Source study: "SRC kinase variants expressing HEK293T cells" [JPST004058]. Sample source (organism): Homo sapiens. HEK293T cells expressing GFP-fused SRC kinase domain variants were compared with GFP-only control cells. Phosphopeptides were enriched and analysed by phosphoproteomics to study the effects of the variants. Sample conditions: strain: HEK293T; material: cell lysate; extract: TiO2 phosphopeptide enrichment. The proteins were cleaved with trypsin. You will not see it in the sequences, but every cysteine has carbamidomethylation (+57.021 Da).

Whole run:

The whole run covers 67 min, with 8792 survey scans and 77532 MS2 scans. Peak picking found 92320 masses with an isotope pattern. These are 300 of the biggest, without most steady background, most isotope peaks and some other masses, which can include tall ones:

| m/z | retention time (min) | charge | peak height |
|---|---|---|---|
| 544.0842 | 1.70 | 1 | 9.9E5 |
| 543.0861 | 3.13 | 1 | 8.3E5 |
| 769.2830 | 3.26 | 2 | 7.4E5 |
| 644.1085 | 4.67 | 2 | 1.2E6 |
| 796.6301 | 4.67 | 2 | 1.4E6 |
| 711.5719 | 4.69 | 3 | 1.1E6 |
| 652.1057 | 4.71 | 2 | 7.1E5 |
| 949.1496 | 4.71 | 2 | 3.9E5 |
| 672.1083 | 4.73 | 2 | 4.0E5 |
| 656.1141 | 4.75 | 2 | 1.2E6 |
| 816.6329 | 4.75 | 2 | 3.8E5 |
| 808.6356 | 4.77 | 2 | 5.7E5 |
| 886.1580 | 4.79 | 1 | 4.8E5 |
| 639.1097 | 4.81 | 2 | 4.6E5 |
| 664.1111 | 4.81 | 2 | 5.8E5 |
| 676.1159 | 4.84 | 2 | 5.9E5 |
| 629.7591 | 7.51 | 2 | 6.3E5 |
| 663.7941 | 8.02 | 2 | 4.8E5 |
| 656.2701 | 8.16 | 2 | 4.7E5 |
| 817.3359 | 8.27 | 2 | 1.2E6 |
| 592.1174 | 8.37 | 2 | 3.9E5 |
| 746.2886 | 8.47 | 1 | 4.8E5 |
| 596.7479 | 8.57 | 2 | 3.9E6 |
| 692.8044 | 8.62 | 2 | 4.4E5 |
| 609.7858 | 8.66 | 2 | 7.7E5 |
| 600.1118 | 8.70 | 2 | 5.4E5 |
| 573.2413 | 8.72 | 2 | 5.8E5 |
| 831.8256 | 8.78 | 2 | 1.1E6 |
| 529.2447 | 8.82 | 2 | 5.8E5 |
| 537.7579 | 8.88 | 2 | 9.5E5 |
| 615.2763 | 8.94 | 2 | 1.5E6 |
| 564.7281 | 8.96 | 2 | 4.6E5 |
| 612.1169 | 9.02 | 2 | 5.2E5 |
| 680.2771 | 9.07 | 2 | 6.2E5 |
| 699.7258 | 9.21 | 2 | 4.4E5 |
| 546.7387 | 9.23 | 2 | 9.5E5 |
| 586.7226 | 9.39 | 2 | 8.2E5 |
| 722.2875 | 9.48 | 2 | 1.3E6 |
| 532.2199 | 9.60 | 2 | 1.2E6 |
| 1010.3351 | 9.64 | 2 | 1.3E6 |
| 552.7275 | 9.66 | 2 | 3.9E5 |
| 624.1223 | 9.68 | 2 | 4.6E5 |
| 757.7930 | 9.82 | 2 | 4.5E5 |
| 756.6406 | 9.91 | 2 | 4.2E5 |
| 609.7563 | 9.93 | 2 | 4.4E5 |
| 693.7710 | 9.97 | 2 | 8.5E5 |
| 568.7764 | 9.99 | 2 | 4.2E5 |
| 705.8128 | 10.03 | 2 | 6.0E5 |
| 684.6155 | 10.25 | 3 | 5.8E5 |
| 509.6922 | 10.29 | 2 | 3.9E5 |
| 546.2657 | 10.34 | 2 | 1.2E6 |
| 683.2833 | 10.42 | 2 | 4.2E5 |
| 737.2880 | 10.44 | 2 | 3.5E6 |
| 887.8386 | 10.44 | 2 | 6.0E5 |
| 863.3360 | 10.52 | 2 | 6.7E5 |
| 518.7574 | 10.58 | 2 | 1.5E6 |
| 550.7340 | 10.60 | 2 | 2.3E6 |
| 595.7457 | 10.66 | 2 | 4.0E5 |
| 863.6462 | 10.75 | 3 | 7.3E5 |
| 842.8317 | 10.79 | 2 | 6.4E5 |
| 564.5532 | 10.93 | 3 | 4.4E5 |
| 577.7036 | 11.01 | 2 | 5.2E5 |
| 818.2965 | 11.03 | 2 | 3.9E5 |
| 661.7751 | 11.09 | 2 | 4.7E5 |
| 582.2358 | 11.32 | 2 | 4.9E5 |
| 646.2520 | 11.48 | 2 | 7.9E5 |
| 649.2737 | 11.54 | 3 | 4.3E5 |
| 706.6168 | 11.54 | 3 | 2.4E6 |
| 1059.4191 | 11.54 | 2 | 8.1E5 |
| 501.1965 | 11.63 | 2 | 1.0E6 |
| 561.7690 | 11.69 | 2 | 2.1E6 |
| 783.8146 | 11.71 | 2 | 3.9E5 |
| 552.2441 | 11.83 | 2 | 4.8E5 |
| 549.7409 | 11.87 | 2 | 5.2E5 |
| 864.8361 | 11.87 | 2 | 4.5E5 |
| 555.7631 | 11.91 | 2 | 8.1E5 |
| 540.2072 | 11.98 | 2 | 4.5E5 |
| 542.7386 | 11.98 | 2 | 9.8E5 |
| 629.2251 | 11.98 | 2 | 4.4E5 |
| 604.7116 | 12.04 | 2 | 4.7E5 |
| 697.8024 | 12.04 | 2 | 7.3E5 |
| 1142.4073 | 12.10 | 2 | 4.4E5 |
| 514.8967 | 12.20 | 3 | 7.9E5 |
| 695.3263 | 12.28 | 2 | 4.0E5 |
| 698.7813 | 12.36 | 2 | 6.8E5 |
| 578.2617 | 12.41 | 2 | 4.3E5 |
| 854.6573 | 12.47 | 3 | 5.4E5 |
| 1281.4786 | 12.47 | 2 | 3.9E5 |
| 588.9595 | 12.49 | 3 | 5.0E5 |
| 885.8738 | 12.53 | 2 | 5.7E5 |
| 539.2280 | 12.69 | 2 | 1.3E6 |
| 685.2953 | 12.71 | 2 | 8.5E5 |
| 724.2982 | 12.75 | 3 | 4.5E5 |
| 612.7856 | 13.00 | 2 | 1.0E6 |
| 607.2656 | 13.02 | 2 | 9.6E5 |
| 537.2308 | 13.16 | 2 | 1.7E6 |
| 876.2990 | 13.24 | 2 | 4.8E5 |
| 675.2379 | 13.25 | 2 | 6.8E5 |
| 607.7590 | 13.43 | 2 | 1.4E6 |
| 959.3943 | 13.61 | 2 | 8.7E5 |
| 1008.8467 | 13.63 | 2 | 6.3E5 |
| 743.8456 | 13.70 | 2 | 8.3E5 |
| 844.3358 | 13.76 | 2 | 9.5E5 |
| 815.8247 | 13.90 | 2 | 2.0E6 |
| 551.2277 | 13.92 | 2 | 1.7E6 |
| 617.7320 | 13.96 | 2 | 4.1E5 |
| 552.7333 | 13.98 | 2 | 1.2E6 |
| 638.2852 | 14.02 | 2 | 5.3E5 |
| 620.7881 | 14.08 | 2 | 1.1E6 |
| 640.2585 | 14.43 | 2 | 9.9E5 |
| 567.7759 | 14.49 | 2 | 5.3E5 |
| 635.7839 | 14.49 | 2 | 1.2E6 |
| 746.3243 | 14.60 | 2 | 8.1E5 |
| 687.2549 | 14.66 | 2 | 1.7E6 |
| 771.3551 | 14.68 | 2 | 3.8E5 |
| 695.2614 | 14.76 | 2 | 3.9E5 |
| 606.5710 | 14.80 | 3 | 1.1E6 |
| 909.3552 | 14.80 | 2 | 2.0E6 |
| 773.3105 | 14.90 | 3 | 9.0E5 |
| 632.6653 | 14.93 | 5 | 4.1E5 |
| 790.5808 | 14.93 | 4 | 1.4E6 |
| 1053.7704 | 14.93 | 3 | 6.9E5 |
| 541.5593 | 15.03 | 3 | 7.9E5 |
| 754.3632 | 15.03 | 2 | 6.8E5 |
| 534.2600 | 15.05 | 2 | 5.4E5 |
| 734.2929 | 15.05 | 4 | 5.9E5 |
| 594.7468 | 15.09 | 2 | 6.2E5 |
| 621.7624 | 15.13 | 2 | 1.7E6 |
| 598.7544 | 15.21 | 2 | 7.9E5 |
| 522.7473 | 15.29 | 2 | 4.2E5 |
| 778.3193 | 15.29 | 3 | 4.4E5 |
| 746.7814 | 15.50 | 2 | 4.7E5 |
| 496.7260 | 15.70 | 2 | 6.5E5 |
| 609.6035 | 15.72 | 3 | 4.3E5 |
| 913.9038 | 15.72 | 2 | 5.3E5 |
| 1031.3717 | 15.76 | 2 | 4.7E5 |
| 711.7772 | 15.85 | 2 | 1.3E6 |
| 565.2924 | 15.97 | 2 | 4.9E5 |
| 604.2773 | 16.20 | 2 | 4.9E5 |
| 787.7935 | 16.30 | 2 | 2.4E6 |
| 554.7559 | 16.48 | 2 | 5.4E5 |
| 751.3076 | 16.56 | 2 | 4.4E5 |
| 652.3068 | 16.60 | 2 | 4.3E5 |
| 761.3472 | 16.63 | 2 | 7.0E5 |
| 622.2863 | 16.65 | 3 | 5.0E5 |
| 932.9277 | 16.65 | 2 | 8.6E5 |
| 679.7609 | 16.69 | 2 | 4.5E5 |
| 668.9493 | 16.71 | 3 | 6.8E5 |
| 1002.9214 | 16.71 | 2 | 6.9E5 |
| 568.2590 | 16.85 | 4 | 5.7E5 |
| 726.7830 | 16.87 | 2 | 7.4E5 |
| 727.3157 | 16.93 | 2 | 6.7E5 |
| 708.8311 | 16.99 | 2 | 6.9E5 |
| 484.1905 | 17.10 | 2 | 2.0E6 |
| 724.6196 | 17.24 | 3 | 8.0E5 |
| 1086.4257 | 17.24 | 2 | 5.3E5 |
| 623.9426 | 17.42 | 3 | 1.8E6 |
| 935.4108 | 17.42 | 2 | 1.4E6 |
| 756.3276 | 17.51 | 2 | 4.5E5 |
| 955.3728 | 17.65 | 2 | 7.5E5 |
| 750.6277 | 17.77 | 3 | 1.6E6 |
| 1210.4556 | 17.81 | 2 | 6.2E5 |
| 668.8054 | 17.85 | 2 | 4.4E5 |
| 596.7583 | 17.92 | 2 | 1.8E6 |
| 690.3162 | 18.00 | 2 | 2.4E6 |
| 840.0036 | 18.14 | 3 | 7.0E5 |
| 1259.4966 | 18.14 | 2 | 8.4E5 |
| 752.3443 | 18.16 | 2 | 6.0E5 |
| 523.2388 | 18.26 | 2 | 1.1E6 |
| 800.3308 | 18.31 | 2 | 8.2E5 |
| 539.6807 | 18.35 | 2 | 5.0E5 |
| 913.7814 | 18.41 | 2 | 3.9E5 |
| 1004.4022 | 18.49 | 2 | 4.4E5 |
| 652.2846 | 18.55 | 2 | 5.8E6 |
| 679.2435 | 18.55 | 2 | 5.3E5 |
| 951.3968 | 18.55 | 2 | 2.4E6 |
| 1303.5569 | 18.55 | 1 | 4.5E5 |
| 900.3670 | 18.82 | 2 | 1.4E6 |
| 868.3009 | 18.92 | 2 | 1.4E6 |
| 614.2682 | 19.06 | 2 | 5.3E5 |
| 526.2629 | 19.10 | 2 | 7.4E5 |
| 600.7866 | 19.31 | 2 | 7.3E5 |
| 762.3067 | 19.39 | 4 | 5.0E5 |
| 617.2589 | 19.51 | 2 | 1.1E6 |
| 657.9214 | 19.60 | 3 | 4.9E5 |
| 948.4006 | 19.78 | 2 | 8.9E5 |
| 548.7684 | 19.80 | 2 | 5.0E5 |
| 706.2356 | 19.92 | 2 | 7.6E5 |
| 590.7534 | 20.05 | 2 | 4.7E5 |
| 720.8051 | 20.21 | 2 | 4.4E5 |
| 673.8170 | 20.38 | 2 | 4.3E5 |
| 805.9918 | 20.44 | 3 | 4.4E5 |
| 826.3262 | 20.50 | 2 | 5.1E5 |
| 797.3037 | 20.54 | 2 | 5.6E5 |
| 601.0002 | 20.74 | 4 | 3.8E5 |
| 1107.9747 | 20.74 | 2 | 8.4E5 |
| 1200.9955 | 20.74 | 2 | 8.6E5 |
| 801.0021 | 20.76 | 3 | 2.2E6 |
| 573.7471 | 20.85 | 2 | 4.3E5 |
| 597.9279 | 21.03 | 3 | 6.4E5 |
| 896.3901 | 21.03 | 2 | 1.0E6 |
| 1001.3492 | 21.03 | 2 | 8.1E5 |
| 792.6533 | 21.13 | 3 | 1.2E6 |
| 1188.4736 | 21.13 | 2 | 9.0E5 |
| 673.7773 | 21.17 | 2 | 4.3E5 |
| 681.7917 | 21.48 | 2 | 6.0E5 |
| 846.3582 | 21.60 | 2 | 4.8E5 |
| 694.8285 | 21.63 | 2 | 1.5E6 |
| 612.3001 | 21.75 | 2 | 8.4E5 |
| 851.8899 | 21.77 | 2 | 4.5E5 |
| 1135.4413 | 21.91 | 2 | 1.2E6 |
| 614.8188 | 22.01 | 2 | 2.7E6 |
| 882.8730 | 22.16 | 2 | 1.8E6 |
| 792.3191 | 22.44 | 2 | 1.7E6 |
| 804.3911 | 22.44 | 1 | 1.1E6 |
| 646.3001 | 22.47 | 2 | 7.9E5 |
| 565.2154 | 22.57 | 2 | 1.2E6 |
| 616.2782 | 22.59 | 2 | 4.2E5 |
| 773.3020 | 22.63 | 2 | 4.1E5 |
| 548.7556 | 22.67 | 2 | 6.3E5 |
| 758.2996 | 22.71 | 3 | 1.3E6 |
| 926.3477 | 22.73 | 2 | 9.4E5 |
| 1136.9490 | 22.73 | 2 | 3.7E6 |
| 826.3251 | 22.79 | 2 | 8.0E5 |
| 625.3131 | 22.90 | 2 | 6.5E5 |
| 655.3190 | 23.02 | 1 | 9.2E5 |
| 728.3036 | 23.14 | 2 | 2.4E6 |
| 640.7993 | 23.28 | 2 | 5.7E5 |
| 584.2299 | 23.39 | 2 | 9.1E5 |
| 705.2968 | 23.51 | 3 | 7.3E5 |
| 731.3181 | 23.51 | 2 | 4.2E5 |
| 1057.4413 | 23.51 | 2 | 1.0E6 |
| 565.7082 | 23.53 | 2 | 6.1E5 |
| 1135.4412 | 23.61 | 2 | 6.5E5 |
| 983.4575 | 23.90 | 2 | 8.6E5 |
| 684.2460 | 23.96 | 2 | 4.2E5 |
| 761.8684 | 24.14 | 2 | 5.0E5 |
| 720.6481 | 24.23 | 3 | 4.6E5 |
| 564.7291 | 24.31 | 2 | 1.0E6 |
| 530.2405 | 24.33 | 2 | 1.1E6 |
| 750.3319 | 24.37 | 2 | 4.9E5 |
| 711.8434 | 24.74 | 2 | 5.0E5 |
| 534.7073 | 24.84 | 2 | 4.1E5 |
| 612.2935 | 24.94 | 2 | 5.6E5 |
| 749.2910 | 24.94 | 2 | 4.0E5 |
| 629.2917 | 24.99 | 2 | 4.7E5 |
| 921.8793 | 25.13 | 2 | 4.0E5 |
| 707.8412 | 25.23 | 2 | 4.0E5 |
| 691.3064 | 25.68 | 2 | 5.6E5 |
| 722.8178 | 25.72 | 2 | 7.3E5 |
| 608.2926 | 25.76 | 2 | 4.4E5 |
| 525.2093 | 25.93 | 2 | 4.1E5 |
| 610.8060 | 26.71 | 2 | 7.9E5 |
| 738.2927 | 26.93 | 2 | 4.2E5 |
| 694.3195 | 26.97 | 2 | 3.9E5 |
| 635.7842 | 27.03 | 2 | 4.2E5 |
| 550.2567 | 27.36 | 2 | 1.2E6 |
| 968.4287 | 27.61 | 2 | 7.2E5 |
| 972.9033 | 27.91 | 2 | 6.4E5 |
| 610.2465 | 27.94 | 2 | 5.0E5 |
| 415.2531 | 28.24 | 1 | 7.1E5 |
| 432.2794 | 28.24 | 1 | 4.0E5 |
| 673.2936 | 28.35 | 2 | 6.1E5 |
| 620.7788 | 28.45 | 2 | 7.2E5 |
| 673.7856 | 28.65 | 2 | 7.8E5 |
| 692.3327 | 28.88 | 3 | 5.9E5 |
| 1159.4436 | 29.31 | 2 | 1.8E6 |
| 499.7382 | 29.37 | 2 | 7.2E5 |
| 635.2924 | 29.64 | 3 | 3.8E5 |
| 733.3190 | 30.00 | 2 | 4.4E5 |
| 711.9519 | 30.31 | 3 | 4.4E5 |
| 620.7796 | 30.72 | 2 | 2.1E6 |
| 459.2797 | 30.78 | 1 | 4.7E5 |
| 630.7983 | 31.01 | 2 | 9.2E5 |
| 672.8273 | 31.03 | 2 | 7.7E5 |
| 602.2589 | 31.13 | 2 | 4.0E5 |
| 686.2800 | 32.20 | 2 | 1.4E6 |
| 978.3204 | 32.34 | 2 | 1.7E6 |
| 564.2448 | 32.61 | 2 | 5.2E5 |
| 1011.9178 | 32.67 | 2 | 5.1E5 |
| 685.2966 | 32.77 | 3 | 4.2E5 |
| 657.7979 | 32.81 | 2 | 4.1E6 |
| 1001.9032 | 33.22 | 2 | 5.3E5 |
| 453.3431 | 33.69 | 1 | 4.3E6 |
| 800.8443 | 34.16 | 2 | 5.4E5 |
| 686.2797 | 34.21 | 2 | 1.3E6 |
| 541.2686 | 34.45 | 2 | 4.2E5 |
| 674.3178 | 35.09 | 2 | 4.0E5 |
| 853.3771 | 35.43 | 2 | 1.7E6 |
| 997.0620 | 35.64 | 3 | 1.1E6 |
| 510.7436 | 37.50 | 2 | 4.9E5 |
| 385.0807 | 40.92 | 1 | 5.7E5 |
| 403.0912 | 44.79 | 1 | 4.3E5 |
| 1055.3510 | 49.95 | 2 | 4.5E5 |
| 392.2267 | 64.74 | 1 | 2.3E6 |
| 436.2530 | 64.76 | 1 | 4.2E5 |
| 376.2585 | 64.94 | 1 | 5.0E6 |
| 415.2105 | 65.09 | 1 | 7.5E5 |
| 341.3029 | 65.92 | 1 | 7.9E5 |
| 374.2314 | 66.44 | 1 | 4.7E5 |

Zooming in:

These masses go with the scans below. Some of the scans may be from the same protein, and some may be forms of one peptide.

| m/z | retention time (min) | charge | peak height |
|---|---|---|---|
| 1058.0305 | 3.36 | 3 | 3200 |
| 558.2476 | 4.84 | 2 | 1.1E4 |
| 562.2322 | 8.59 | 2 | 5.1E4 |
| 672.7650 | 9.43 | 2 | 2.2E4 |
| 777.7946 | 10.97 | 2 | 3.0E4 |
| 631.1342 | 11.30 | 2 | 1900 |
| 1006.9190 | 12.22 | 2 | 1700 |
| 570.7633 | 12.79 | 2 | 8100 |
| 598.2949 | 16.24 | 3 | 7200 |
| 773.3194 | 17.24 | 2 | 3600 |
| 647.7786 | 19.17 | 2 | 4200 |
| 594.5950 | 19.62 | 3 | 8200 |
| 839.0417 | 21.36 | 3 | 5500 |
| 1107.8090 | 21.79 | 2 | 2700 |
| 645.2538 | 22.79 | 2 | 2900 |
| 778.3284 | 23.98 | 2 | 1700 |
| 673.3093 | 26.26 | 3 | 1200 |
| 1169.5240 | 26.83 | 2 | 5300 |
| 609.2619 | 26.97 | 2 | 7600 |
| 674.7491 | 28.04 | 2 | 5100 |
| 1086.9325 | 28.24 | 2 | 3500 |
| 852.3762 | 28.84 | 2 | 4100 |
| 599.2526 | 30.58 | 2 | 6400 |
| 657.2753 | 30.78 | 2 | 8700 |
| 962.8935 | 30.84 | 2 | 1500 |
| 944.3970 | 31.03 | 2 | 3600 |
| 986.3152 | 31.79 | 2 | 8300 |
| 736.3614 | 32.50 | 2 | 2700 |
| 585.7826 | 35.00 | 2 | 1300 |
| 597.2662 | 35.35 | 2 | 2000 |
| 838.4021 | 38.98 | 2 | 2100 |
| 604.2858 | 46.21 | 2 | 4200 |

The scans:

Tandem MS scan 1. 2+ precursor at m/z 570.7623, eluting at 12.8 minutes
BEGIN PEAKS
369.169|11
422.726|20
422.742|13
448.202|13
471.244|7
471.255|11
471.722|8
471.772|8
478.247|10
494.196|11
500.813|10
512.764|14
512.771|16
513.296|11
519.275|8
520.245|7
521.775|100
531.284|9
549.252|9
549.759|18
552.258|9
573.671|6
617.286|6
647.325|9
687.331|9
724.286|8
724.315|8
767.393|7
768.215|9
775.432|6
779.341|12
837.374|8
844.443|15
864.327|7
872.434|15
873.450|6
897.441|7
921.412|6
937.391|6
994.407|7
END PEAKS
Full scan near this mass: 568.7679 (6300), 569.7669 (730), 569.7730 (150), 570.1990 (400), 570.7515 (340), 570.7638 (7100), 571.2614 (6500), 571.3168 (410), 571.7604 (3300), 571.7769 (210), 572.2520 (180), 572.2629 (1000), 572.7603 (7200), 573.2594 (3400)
Interpreted peaks:
y5	647.325
y6	775.432
y8^2	520.245
b4	494.196
b8	994.407
y7-98	844.443
y7-98^2	422.726
y8-98^2	471.255
b7-98	767.393
precursor-98^2	521.775
Peptide call: TPS[+79.9663]KEEIEK [0.99]

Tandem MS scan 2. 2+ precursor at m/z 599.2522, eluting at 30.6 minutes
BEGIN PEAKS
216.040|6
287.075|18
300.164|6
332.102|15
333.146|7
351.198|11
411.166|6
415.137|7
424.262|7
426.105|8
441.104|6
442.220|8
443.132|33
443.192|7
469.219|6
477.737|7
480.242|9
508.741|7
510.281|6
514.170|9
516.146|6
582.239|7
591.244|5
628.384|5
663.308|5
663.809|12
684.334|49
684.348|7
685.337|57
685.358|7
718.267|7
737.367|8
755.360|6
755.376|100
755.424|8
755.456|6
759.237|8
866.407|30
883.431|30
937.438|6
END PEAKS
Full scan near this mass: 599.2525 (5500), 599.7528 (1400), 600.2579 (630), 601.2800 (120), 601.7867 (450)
Interpreted peaks:
y3	351.198
y4	480.242
y6	684.334
y7	755.376
y8	883.431
y8^2	442.220
y9^2	477.737
b3	443.132
b4	514.170
b6	718.267
y7-18	737.367
y8-17	866.407
y9-17	937.438
y9-17^2	469.219
b3-17	426.105
a1	216.040
a2	287.075
a3	415.137
Peptide call: Y[+79.9663]AQAGFEGFK [0.99]

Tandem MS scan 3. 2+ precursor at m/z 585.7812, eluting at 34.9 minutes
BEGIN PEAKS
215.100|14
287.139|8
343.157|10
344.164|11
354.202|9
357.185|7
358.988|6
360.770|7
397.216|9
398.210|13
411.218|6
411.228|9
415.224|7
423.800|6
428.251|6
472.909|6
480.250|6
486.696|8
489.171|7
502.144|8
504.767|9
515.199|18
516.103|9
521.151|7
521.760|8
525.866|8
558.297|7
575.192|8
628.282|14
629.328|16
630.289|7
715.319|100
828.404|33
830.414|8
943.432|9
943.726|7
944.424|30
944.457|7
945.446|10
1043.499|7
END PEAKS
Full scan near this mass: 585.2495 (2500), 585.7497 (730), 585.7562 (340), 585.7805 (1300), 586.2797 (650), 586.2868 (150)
Interpreted peaks:
y3	515.199
y4	628.282
y5	715.319
y6	828.404
y7	943.432
y8^2	521.760
b4	343.157
Peptide call: GAVDLSLY[+79.9663]PR [0.99]

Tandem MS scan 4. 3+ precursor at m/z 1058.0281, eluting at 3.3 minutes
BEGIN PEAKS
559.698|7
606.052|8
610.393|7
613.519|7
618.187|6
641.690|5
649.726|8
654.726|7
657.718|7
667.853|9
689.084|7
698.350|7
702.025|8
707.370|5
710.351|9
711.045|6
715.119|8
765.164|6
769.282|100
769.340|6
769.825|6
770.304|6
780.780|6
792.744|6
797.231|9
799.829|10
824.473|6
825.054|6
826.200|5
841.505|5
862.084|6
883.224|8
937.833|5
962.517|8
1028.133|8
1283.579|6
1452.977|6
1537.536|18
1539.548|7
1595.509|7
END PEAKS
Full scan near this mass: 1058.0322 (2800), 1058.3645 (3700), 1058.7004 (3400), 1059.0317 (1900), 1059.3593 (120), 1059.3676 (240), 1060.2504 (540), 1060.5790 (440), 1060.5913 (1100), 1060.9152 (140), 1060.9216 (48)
Interpreted peaks: no assignments
Peptide call: no reliable match

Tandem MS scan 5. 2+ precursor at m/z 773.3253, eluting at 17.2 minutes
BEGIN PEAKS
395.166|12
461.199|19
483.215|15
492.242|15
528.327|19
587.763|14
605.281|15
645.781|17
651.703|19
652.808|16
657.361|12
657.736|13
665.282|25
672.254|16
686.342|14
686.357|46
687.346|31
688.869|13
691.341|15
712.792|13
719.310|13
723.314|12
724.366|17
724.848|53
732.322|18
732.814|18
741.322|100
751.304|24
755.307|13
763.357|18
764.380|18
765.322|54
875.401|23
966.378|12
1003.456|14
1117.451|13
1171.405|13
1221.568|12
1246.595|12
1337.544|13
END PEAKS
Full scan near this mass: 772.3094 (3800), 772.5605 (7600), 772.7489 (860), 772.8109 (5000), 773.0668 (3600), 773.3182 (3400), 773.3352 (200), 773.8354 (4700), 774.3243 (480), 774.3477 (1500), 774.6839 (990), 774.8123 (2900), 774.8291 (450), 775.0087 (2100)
Interpreted peaks:
y7	875.401
y11	1337.544
b4	395.166
b10	1171.405
precursor-64^2	741.322
Peptide call: HADAEM[+15.9949]TGY[+79.9663]VVTR [0.90]

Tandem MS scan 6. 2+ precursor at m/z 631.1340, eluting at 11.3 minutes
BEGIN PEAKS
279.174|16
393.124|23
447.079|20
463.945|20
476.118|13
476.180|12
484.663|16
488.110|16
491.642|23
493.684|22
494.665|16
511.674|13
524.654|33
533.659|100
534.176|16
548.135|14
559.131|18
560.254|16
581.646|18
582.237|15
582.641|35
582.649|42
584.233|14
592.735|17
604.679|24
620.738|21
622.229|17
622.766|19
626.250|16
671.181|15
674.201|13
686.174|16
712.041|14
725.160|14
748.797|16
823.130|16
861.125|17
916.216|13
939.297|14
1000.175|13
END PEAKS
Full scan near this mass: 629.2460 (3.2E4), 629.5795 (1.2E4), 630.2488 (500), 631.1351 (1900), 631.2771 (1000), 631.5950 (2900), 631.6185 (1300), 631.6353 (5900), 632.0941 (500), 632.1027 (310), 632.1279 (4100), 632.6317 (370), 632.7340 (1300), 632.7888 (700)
Interpreted peaks: no assignments
Peptide call: no confident match

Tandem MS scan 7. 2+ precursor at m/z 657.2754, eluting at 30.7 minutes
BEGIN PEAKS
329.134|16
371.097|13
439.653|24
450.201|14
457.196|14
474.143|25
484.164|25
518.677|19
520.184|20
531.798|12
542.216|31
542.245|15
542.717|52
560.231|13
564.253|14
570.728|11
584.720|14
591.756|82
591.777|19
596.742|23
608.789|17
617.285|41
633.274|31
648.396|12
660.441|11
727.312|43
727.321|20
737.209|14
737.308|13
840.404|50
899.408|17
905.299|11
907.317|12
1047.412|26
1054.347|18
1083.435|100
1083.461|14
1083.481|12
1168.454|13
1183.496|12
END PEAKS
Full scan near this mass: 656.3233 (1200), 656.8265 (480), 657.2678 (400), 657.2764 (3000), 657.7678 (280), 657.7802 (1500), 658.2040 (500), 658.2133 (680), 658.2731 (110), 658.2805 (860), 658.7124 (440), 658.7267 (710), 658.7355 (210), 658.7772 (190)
Interpreted peaks:
y5	727.321
y6	840.404
y7	1083.435
y7^2	542.216
y8^2	591.756
b3	474.143
b6^2	484.164
b7	1054.347
b7-18^2	518.677
Y[+79.9663]IY[+79.9663]H internal	737.209
Peptide call: MVY[+79.9663]IY[+79.9663]HSLK [0.95]

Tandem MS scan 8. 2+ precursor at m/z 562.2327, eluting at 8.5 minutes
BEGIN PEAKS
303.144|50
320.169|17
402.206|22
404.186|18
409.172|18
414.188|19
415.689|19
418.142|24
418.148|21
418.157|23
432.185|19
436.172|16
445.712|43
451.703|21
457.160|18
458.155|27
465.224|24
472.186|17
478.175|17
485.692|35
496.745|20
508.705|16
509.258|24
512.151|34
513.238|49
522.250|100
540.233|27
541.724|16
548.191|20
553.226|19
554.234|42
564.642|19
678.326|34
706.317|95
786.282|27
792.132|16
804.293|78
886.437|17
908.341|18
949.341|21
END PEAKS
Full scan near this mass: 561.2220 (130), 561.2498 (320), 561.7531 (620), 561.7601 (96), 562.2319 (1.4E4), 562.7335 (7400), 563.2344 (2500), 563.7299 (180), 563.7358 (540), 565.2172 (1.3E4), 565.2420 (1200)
Interpreted peaks:
y2	418.148
y5	804.293
b2	320.169
b5	706.317
b6	949.341
y5-18	786.282
y6-17^2	472.186
b2-17	303.144
b3-17	432.185
precursor-98^2	513.238
precursor-18^2	553.226
Peptide call: YREQEY[+79.9663]R [0.90]

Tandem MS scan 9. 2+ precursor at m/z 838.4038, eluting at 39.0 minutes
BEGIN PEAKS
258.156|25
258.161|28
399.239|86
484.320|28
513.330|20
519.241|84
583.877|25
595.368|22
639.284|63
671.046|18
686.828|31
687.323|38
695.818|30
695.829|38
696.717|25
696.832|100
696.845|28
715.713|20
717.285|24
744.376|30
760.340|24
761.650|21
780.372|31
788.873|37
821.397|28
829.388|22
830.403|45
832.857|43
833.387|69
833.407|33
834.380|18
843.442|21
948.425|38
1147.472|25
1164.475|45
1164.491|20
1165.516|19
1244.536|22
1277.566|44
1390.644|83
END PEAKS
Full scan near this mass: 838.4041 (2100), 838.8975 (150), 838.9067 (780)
Interpreted peaks:
y6	833.387
y7	948.425
y9	1164.475
y10	1277.566
y10^2	639.284
y11	1390.644
y11^2	695.829
y12^2	788.873
b3	399.239
y9-17	1147.472
y11-18^2	686.828
y11-17^2	687.323
b5-18	595.368
a2	258.161
precursor-18^2	829.388
Peptide call: VWILTDDSDIY[+79.9663]KK [0.99]

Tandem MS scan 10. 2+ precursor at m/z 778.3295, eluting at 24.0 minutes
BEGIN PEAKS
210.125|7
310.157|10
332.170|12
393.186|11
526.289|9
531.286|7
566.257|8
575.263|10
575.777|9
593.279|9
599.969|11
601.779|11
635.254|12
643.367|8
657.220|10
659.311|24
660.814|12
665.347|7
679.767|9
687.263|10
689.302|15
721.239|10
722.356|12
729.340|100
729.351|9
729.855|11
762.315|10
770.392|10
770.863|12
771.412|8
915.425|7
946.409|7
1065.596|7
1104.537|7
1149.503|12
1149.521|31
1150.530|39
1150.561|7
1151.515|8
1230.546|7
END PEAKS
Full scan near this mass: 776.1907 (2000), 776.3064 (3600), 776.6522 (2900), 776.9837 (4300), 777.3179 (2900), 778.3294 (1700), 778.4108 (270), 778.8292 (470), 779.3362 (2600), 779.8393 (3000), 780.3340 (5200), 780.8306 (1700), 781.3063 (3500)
Interpreted peaks:
y3	393.186
y5	593.279
y11	1149.521
y11^2	575.263
y13^2	659.311
y11-18^2	566.257
y12-18^2	601.779
precursor-98^2	729.340
y11 13C	1150.530
Peptide call: AS[+79.9663]PAPGTTAEEAMSR [0.30]

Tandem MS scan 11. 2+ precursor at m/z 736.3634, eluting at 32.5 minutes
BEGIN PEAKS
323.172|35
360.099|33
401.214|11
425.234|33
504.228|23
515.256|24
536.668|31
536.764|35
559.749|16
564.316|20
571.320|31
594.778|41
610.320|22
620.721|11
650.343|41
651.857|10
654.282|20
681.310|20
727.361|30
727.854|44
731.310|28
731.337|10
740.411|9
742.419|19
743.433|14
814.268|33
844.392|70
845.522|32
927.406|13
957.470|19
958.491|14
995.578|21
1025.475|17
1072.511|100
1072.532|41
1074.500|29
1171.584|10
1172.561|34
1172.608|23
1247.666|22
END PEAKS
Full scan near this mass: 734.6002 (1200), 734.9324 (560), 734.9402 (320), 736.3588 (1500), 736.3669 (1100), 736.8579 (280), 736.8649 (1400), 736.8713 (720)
Interpreted peaks:
y5	731.310
y6	844.392
y7	957.470
y8	1072.511
y8^2	536.764
y9	1171.584
y10^2	650.343
b5	515.256
b6-18	610.320
precursor-18^2	727.361
precursor-17^2	727.854
Peptide call: GDKVDILY[+79.9663]NNIK [0.99]

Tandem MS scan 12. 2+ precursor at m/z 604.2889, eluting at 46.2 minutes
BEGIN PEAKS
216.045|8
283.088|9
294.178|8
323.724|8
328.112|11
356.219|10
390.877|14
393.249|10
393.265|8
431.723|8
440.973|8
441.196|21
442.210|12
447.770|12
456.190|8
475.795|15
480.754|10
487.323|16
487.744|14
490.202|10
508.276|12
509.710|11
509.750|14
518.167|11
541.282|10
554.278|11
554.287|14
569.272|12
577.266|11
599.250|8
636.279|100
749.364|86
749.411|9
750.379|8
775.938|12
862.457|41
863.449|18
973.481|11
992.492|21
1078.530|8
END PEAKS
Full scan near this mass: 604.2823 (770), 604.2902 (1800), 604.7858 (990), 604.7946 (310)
Interpreted peaks:
y2	294.178
y3	393.249
y4	636.279
y5	749.364
y6	862.457
y6^2	431.723
y8	1078.530
y7-18	973.481
y7-17^2	487.744
b3-18	328.112
b4-18	441.196
b5-18	554.278
ELI internal	356.219
IY[+79.9663]V internal	456.190
LIY[+79.9663]V internal	569.272
ELIY[+79.9663] internal	599.250
Peptide call: ESELIY[+79.9663]VFK [0.99]

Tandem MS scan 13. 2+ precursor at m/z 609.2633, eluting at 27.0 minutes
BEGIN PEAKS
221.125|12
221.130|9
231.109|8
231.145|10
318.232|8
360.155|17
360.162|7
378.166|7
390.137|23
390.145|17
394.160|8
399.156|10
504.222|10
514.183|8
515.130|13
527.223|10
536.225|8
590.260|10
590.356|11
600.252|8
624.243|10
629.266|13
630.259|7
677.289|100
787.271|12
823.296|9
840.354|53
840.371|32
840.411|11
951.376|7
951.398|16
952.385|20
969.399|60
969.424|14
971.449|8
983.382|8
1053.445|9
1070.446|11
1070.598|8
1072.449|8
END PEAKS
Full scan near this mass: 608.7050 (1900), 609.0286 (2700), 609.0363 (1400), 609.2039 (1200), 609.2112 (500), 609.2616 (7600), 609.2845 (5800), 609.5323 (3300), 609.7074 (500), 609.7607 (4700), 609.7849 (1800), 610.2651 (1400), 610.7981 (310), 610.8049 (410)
Interpreted peaks:
y2	390.145
y4	590.260
y5	677.289
y6	840.354
y7	969.399
y8	1070.446
b3	378.166
b3-18	360.155
a2	221.130
precursor-18^2	600.252
TEY internal	394.160
Peptide call: FTEYSSLY[+79.9663]K [0.99]

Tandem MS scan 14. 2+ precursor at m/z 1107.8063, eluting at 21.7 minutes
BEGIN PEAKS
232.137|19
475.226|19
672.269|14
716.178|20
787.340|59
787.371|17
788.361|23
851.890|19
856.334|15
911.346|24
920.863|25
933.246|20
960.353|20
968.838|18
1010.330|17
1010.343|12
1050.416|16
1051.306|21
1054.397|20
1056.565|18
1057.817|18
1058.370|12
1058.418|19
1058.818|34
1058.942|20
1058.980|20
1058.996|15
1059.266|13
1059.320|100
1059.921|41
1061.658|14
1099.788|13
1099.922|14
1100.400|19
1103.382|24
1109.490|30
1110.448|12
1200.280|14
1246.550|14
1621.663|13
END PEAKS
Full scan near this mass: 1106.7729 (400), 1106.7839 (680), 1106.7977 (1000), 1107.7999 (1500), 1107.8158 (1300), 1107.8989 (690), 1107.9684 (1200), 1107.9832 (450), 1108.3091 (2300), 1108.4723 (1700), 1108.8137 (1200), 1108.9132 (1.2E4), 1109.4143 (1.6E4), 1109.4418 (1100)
Interpreted peaks: no assignments
Peptide call: unassigned

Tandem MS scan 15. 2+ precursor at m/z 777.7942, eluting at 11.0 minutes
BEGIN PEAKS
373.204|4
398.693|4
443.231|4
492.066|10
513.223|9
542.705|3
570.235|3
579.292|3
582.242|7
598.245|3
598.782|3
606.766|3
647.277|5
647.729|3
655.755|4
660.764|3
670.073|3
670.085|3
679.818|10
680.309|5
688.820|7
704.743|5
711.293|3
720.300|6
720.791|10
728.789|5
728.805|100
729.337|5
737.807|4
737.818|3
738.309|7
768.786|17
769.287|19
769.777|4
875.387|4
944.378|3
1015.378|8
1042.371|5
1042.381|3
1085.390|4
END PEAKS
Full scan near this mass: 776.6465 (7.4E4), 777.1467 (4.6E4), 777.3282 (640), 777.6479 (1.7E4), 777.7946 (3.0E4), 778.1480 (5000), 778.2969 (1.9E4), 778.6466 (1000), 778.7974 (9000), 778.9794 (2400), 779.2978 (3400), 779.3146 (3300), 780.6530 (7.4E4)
Interpreted peaks:
y8	1042.371
b5	513.223
b9	1015.378
b12^2	704.743
y5-98	579.292
y11-98^2	598.245
b6-98	582.242
b10-98^2	542.705
b12-98^2	655.755
precursor-98^2	728.805
precursor-18^2	768.786
precursor-17^2	769.287
Peptide call: FNGGHS[+79.9663]PTHS[+79.9663]PEK [0.90]

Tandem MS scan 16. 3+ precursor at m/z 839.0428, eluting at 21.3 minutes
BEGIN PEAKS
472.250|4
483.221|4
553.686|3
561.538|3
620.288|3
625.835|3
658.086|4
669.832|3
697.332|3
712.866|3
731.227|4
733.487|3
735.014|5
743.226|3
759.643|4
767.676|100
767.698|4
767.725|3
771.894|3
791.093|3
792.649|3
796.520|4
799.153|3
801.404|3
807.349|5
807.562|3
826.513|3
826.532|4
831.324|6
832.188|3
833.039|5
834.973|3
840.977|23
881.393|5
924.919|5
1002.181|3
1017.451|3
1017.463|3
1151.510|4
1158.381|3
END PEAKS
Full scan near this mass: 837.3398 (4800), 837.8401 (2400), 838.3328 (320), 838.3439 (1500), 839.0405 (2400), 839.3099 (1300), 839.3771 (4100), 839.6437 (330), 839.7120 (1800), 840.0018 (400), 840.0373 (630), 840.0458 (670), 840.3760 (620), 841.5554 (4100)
Interpreted peaks:
y4	472.250
y18^2	881.393
y19^2	924.919
y25^3	767.676
b6	483.221
precursor-18^3	833.039
Peptide call: DVPGGGPSSSAPAGAEADGPKAS[+79.9663]PEAR [0.55]

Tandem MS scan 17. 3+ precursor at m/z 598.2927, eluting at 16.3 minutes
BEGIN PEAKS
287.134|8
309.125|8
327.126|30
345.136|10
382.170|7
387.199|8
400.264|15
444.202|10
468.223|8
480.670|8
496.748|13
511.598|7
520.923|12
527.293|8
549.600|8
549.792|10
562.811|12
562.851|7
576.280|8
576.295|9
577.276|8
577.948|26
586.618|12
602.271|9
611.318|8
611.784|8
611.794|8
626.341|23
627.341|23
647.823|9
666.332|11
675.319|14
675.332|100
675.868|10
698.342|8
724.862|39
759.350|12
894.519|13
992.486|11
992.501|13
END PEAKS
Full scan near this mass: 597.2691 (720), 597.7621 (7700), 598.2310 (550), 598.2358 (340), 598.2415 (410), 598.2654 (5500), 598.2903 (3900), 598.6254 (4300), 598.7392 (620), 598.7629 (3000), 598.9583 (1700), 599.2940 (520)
Interpreted peaks:
y12^2	675.332
b4	444.202
y12-18^2	666.332
b6-18	611.318
Peptide call: IDSQGKHEIAAEHSDR [0.45]

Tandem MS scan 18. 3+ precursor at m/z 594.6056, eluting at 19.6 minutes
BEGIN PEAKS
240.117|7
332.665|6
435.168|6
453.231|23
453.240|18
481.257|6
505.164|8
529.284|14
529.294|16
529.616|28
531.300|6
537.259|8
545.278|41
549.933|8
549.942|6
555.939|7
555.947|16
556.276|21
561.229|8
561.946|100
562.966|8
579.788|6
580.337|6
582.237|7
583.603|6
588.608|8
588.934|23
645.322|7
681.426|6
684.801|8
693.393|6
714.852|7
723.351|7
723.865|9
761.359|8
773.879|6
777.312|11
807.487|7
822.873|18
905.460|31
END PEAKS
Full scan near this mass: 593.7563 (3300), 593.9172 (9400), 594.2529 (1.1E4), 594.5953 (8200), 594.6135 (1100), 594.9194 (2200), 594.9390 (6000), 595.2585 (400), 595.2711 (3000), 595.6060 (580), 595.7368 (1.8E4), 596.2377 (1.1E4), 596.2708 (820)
Interpreted peaks:
y8	905.460
y8^2	453.231
y10^2	545.278
y15^2	822.873
y8-98	807.487
y11-98^2	579.788
y14-98^2	723.351
y15-98^2	773.879
precursor-98^3	561.946
precursor-18^3	588.608
precursor-17^3	588.934
Peptide call: HTTSVS[+79.9663]PSPAGRS[+79.9663]PLK [0.80]; or HTTSVSPS[+79.9663]PAGRS[+79.9663]PLK [0.05]

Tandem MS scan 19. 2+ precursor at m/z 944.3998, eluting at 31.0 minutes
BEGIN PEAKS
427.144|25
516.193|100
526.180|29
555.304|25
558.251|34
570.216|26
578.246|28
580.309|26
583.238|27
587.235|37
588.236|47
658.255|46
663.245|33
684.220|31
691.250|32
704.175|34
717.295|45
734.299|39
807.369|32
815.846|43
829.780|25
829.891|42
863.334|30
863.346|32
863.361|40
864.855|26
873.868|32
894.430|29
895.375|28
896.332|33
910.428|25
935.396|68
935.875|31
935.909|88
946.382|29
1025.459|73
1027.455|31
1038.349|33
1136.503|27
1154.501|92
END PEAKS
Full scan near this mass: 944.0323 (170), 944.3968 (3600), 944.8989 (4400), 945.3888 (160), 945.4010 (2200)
Interpreted peaks:
y4	580.309
y7	910.428
y8	1025.459
y9	1154.501
y13^2	815.846
b5	516.193
b6	587.235
b7	734.299
b8	863.346
y9-18	1136.503
y14-17^2	864.855
precursor-18^2	935.396
precursor-17^2	935.875
Peptide call: AADEEAFEDNSEEYIR [0.90]

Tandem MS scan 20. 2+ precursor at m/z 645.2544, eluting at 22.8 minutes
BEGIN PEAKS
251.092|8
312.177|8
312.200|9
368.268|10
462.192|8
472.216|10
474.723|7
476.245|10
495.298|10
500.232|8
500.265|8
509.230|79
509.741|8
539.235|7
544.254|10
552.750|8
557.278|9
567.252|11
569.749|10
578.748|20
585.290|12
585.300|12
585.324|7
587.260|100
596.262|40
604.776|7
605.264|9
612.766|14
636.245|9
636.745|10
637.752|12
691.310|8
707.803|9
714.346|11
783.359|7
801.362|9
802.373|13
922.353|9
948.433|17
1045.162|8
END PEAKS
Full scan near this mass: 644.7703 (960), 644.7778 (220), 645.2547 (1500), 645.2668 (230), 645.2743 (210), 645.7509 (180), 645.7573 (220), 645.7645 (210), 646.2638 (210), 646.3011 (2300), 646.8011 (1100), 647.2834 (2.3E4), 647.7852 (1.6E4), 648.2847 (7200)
Interpreted peaks:
y2	312.177
y3	472.216
y4	585.290
y5	714.346
y6	801.362
y7	948.433
y7^2	474.723
y6-18	783.359
y8-98^2	509.230
y9-98^2	552.750
precursor-98^2	596.262
precursor-18^2	636.245
precursor-17^2	636.745
Peptide call: SSS[+79.9663]FSELCHR [0.90]

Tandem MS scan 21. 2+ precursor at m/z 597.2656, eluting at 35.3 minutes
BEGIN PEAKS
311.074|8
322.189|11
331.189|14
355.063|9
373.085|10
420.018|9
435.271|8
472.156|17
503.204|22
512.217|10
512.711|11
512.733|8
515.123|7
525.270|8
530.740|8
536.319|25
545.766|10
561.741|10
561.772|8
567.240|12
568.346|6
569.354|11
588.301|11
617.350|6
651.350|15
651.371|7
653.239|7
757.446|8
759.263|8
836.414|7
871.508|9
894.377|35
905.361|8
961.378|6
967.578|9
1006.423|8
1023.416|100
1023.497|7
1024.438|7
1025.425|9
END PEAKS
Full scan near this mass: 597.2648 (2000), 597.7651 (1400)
Interpreted peaks:
y2	322.189
y3	435.271
y4	536.319
y5	651.350
y6	894.377
y7	1023.416
y7^2	512.217
y8^2	561.741
b6	759.263
y7-18^2	503.204
Peptide call: AVEY[+79.9663]DTLFR [0.99]

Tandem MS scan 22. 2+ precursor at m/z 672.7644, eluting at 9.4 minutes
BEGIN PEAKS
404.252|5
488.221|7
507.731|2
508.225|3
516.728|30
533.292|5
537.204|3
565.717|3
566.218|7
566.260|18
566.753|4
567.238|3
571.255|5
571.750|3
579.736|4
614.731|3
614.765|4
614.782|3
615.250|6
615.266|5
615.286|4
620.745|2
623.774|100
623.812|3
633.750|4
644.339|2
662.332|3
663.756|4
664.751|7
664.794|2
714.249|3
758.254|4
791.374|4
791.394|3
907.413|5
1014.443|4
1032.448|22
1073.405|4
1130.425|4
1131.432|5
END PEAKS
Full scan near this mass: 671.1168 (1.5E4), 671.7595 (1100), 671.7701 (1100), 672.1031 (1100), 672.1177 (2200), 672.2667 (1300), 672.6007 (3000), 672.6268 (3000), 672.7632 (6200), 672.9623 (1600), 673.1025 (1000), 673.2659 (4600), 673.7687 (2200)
Interpreted peaks:
y5	533.292
y6	662.332
y10^2	579.736
b7-98	714.249
precursor-98^2	623.774
precursor-18^2	663.756
Peptide call: EGET[+79.9663]EGEVGTEK [0.90]

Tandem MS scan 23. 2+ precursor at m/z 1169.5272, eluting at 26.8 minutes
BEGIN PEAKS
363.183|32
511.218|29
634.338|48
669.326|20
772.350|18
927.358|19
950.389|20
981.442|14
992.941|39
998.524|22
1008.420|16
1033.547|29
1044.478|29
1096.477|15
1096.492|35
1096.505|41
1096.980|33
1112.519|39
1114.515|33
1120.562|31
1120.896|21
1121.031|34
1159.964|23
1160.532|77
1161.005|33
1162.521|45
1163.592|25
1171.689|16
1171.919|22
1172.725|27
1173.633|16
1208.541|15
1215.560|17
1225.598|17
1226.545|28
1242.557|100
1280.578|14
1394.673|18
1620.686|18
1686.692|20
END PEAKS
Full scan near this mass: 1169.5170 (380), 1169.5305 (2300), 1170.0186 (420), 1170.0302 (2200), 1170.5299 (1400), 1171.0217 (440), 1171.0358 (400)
Interpreted peaks:
y3	363.183
y6	634.338
y10	1096.492
y13	1394.673
b11	1114.515
b12	1242.557
y9-18	981.442
y10-98	998.524
y21-17^2	1096.980
b5-17	511.218
b9-17	927.358
b16-18	1686.692
precursor-18^2	1160.532
precursor-17^2	1161.005
Peptide call: QVENGGTEEVAQPS[+79.9663]PTASLESK [0.45]; or QVENGGTEEVAQPSPT[+79.9663]ASLESK [0.05]

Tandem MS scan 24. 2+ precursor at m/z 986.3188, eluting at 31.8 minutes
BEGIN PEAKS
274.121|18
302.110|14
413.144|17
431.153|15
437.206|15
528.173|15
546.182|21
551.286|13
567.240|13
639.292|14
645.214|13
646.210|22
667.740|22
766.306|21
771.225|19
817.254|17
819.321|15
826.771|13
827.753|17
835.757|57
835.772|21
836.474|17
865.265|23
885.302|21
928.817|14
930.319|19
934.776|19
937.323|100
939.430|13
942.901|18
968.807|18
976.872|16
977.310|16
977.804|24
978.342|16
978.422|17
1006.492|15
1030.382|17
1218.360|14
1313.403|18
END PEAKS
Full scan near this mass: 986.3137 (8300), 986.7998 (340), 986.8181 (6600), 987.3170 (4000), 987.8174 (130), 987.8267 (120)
Interpreted peaks:
y3	437.206
y12^2	771.225
y13^2	835.757
y14^2	928.817
b2	302.110
b3	431.153
b4	546.182
y13-18^2	826.771
b3-18	413.144
b4-18	528.173
a2	274.121
precursor-98^2	937.323
precursor-18^2	977.310
precursor-17^2	977.804
Peptide call: DWEDDSDEDM[+15.9949]S[+79.9663]NFDR [0.75]; or DWEDDS[+79.9663]DEDM[+15.9949]SNFDR [0.15]

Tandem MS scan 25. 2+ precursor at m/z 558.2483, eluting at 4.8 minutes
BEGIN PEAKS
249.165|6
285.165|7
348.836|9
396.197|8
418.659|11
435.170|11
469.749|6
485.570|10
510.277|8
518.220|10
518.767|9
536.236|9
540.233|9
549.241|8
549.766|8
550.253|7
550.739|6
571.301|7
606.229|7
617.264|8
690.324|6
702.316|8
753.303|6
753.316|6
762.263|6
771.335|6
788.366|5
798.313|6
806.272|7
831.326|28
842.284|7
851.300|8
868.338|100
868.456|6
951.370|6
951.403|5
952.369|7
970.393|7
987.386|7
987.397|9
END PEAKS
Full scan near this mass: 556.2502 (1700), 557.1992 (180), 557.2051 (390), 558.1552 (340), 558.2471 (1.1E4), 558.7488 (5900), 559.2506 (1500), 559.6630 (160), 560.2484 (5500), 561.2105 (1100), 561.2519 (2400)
Interpreted peaks:
y4	606.229
y6	831.326
b3	285.165
b5	510.277
b6	753.303
b7	868.338
y7-17	970.393
b7-17	851.300
b8-18	951.370
b8-17	952.369
precursor-18^2	549.241
Peptide call: AGRPQY[+79.9663]DTK [0.98]

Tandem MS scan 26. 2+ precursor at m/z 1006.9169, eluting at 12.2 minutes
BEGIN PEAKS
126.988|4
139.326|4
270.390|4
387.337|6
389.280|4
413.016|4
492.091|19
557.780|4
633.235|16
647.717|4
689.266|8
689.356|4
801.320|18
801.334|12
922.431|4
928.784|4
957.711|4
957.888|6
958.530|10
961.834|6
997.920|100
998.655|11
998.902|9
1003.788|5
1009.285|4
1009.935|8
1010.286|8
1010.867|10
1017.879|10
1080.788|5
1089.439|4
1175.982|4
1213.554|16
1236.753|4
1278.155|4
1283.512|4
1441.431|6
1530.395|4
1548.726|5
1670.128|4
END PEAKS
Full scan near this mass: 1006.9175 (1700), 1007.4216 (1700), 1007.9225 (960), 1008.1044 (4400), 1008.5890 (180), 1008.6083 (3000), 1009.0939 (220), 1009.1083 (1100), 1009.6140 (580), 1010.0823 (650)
Interpreted peaks:
y4	633.235
y6	801.334
b5	689.266
precursor-18^2	997.920
Peptide call: ERECNPPNSQPASY[+79.9663]QR [0.55]

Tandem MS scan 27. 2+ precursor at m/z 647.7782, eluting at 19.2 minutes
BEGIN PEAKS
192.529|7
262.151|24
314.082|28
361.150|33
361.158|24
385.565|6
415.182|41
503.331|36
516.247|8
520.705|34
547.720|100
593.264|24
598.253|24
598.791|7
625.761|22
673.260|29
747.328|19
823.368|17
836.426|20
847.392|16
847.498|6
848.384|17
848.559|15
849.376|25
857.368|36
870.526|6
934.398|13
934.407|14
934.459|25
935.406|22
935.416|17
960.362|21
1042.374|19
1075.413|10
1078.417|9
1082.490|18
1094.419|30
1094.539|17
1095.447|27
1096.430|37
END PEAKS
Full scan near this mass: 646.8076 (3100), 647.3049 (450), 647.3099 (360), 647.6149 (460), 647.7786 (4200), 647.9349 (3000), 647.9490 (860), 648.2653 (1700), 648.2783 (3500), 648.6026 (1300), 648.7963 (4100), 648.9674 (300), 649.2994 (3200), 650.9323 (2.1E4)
Interpreted peaks:
y2	262.151
y7	934.407
y8	1094.419
y8^2	547.720
b3	361.150
y7-98	836.426
b8-98	935.416
precursor-98^2	598.791
Peptide call: TVCS[+79.9663]TYLQSR [0.35]; or TVCST[+79.9663]YLQSR [0.35]; or TVCSTYLQS[+79.9663]R [0.10]; or TVCSTY[+79.9663]LQSR [0.10]

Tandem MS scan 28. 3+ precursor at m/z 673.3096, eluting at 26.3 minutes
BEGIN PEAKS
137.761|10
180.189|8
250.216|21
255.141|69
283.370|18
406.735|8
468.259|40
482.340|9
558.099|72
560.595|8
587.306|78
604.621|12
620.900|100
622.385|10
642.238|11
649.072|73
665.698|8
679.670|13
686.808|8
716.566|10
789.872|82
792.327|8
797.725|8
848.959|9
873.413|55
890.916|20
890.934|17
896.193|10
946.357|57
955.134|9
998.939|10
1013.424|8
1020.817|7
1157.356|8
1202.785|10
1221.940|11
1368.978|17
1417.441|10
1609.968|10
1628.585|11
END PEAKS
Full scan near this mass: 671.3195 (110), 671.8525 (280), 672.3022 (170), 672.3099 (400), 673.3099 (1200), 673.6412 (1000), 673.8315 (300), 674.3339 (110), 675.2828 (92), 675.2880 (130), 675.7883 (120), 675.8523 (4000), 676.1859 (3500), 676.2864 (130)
Interpreted peaks:
y8^2	468.259
y10^2	587.306
b8	946.357
Peptide call: DSAY[+79.9663]QSITHYRPVSASR [0.30]; or DS[+79.9663]AYQSITHYRPVSASR [0.20]; or DSAYQS[+79.9663]ITHYRPVSASR [0.05]

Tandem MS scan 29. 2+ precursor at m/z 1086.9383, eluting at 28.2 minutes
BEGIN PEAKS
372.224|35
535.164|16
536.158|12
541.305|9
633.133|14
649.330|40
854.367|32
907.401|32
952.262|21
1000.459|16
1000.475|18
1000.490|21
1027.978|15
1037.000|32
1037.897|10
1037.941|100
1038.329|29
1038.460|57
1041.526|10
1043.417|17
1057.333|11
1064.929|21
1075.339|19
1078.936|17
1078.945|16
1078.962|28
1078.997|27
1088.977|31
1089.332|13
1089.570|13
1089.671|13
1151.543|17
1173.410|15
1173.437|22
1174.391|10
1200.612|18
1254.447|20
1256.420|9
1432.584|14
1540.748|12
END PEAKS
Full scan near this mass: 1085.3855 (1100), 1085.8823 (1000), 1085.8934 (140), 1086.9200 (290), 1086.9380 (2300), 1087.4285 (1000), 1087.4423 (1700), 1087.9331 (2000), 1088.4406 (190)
Interpreted peaks:
y3	372.224
y5	649.330
y8	1000.475
y13	1540.748
y14^2	854.367
y17^2	1043.417
b5	633.133
b10	1173.410
b5-98	535.164
b11-18	1256.420
precursor-98^2	1037.941
Peptide call: SCSMS[+79.9663]PQDTVTSYNYPQK [0.80]

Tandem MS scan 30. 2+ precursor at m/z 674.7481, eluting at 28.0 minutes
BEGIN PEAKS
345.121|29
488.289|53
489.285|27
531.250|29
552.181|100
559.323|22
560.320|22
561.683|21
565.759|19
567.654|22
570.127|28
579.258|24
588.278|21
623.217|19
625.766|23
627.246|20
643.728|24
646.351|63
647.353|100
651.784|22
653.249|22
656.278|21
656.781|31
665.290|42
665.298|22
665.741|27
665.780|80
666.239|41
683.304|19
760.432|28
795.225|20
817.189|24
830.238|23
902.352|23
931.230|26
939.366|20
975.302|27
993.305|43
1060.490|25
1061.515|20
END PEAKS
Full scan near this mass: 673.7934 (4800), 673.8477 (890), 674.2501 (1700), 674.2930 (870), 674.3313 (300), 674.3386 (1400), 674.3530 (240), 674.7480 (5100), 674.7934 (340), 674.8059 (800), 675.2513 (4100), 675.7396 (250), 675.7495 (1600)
Interpreted peaks: no assignments
Peptide call: no confident match

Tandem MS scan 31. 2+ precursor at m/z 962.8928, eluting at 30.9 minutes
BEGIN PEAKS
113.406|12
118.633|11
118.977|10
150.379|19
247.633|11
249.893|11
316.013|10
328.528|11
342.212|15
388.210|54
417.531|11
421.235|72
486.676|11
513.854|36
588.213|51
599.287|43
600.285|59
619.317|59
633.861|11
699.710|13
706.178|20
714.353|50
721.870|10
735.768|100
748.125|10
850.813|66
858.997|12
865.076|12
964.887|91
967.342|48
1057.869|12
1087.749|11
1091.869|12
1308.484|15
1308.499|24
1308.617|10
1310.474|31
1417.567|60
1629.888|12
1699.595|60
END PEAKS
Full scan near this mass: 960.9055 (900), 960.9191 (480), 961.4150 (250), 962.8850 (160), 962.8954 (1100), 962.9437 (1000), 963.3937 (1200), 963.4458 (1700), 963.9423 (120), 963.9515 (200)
Interpreted peaks:
y7	967.342
y10	1308.484
b6	714.353
b5-18	599.287
Peptide call: LLTECPPM[+15.9949]MDTEY[+79.9663]TK [0.55]

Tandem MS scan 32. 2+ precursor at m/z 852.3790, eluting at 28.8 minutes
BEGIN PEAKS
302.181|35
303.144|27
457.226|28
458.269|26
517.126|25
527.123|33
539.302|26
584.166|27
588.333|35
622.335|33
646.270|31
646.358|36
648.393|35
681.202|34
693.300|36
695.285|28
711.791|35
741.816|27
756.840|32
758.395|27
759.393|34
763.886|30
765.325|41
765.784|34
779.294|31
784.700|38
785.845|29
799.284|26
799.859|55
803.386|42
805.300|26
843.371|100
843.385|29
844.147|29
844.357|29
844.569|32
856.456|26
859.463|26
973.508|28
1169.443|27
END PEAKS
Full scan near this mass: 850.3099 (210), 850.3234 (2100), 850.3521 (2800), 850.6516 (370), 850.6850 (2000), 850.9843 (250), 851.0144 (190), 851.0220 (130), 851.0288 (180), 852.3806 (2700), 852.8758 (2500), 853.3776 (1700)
Interpreted peaks:
y4	458.269
y6	758.395
b4	517.126
b13^2	799.859
y13-18^2	785.845
b12-17^2	741.816
precursor-98^2	803.386
precursor-18^2	843.371
Peptide call: DSAY[+79.9663]QSITHYRPVS [0.10]; or DSAYQSIT[+79.9663]HYRPVS [0.10]; or DSAYQS[+79.9663]ITHYRPVS [0.05]; or DS[+79.9663]AYQSITHYRPVS [0.05]

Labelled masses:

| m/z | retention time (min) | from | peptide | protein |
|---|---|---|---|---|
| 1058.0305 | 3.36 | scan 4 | unassigned | - |
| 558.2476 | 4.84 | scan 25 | AGRPQY[+79.9663]DTK | SNRNP200 |
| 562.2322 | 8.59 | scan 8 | YREQEY[+79.9663]R | PPIG |
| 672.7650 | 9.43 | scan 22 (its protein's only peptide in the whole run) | EGET[+79.9663]EGEVGTEK | ZFHX2 (rests on one peptide) |
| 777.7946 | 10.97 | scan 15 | FNGGHS[+79.9663]PTHS[+79.9663]PEK | CD2AP |
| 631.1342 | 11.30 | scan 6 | unassigned | - |
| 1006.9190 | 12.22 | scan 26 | ERECNPPNSQPASY[+79.9663]QR (uncertain) | PPIG, if the peptide is right |
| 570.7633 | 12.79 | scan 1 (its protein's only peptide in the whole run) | TPS[+79.9663]KEEIEK | R3HDM2 (rests on one peptide) |
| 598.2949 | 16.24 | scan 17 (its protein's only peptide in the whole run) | IDSQGKHEIAAEHSDR (only a guess) | CCDC191, if the peptide is right (rests on one peptide) |
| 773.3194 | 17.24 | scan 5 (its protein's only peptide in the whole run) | HADAEM[+15.9949]TGY[+79.9663]VVTR | MAPK13 (rests on one peptide) |
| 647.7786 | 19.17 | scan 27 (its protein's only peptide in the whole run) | TVCS[+79.9663]TYLQSR (site uncertain) | HIPK3 (rests on one peptide) |
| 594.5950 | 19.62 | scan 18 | HTTSVS[+79.9663]PSPAGRS[+79.9663]PLK (site uncertain) | DOCK4 |
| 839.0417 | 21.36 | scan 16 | DVPGGGPSSSAPAGAEADGPKAS[+79.9663]PEAR (uncertain) | MICALL1, if the peptide is right |
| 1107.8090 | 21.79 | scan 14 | unassigned | - |
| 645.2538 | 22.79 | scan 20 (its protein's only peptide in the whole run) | SSS[+79.9663]FSELCHR | EEIG2 (rests on one peptide) |
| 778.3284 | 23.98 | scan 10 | AS[+79.9663]PAPGTTAEEAMSR (only a guess) | BAG6, if the peptide is right |
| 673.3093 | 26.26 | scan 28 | DSAY[+79.9663]QSITHYRPVSASR (only a guess) | EMD, if the peptide is right |
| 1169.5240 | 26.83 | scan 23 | QVENGGTEEVAQPS[+79.9663]PTASLESK (only a guess) | MICALL1, if the peptide is right |
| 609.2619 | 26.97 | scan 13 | FTEYSSLY[+79.9663]K | ZNF143 (or a close relative) |
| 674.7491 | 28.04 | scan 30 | unassigned | - |
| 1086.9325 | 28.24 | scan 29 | SCSMS[+79.9663]PQDTVTSYNYPQK (uncertain) | ALG13, if the peptide is right |
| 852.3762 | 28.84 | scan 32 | DSAY[+79.9663]QSITHYRPVS (only a guess) | EMD, if the peptide is right |
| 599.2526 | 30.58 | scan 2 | Y[+79.9663]AQAGFEGFK | SNRNP200 |
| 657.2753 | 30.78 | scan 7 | MVY[+79.9663]IY[+79.9663]HSLK | RIOX2 |
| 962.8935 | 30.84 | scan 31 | LLTECPPM[+15.9949]MDTEY[+79.9663]TK (uncertain) | CSE1L, if the peptide is right |
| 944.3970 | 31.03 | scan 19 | AADEEAFEDNSEEYIR | CSE1L |
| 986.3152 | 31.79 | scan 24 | DWEDDSDEDM[+15.9949]S[+79.9663]NFDR (site uncertain) | PTGES3 |
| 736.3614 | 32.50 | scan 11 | GDKVDILY[+79.9663]NNIK | SUPT16H |
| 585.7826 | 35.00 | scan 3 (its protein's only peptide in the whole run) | GAVDLSLY[+79.9663]PR | MEN1 (rests on one peptide) |
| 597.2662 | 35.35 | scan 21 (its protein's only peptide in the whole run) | AVEY[+79.9663]DTLFR | AP1G2 (rests on one peptide) |
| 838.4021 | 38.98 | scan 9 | VWILTDDSDIY[+79.9663]KK | WDR75 |
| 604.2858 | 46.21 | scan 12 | ESELIY[+79.9663]VFK | MICALL1 |

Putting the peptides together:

- Scans 2 and 25: 2 peptides of U5 small nuclear ribonucleoprotein 200 kDa helicase (SNRNP200, O75643). These scans cover residues 470-479 and 856-864 of its 2136 residues.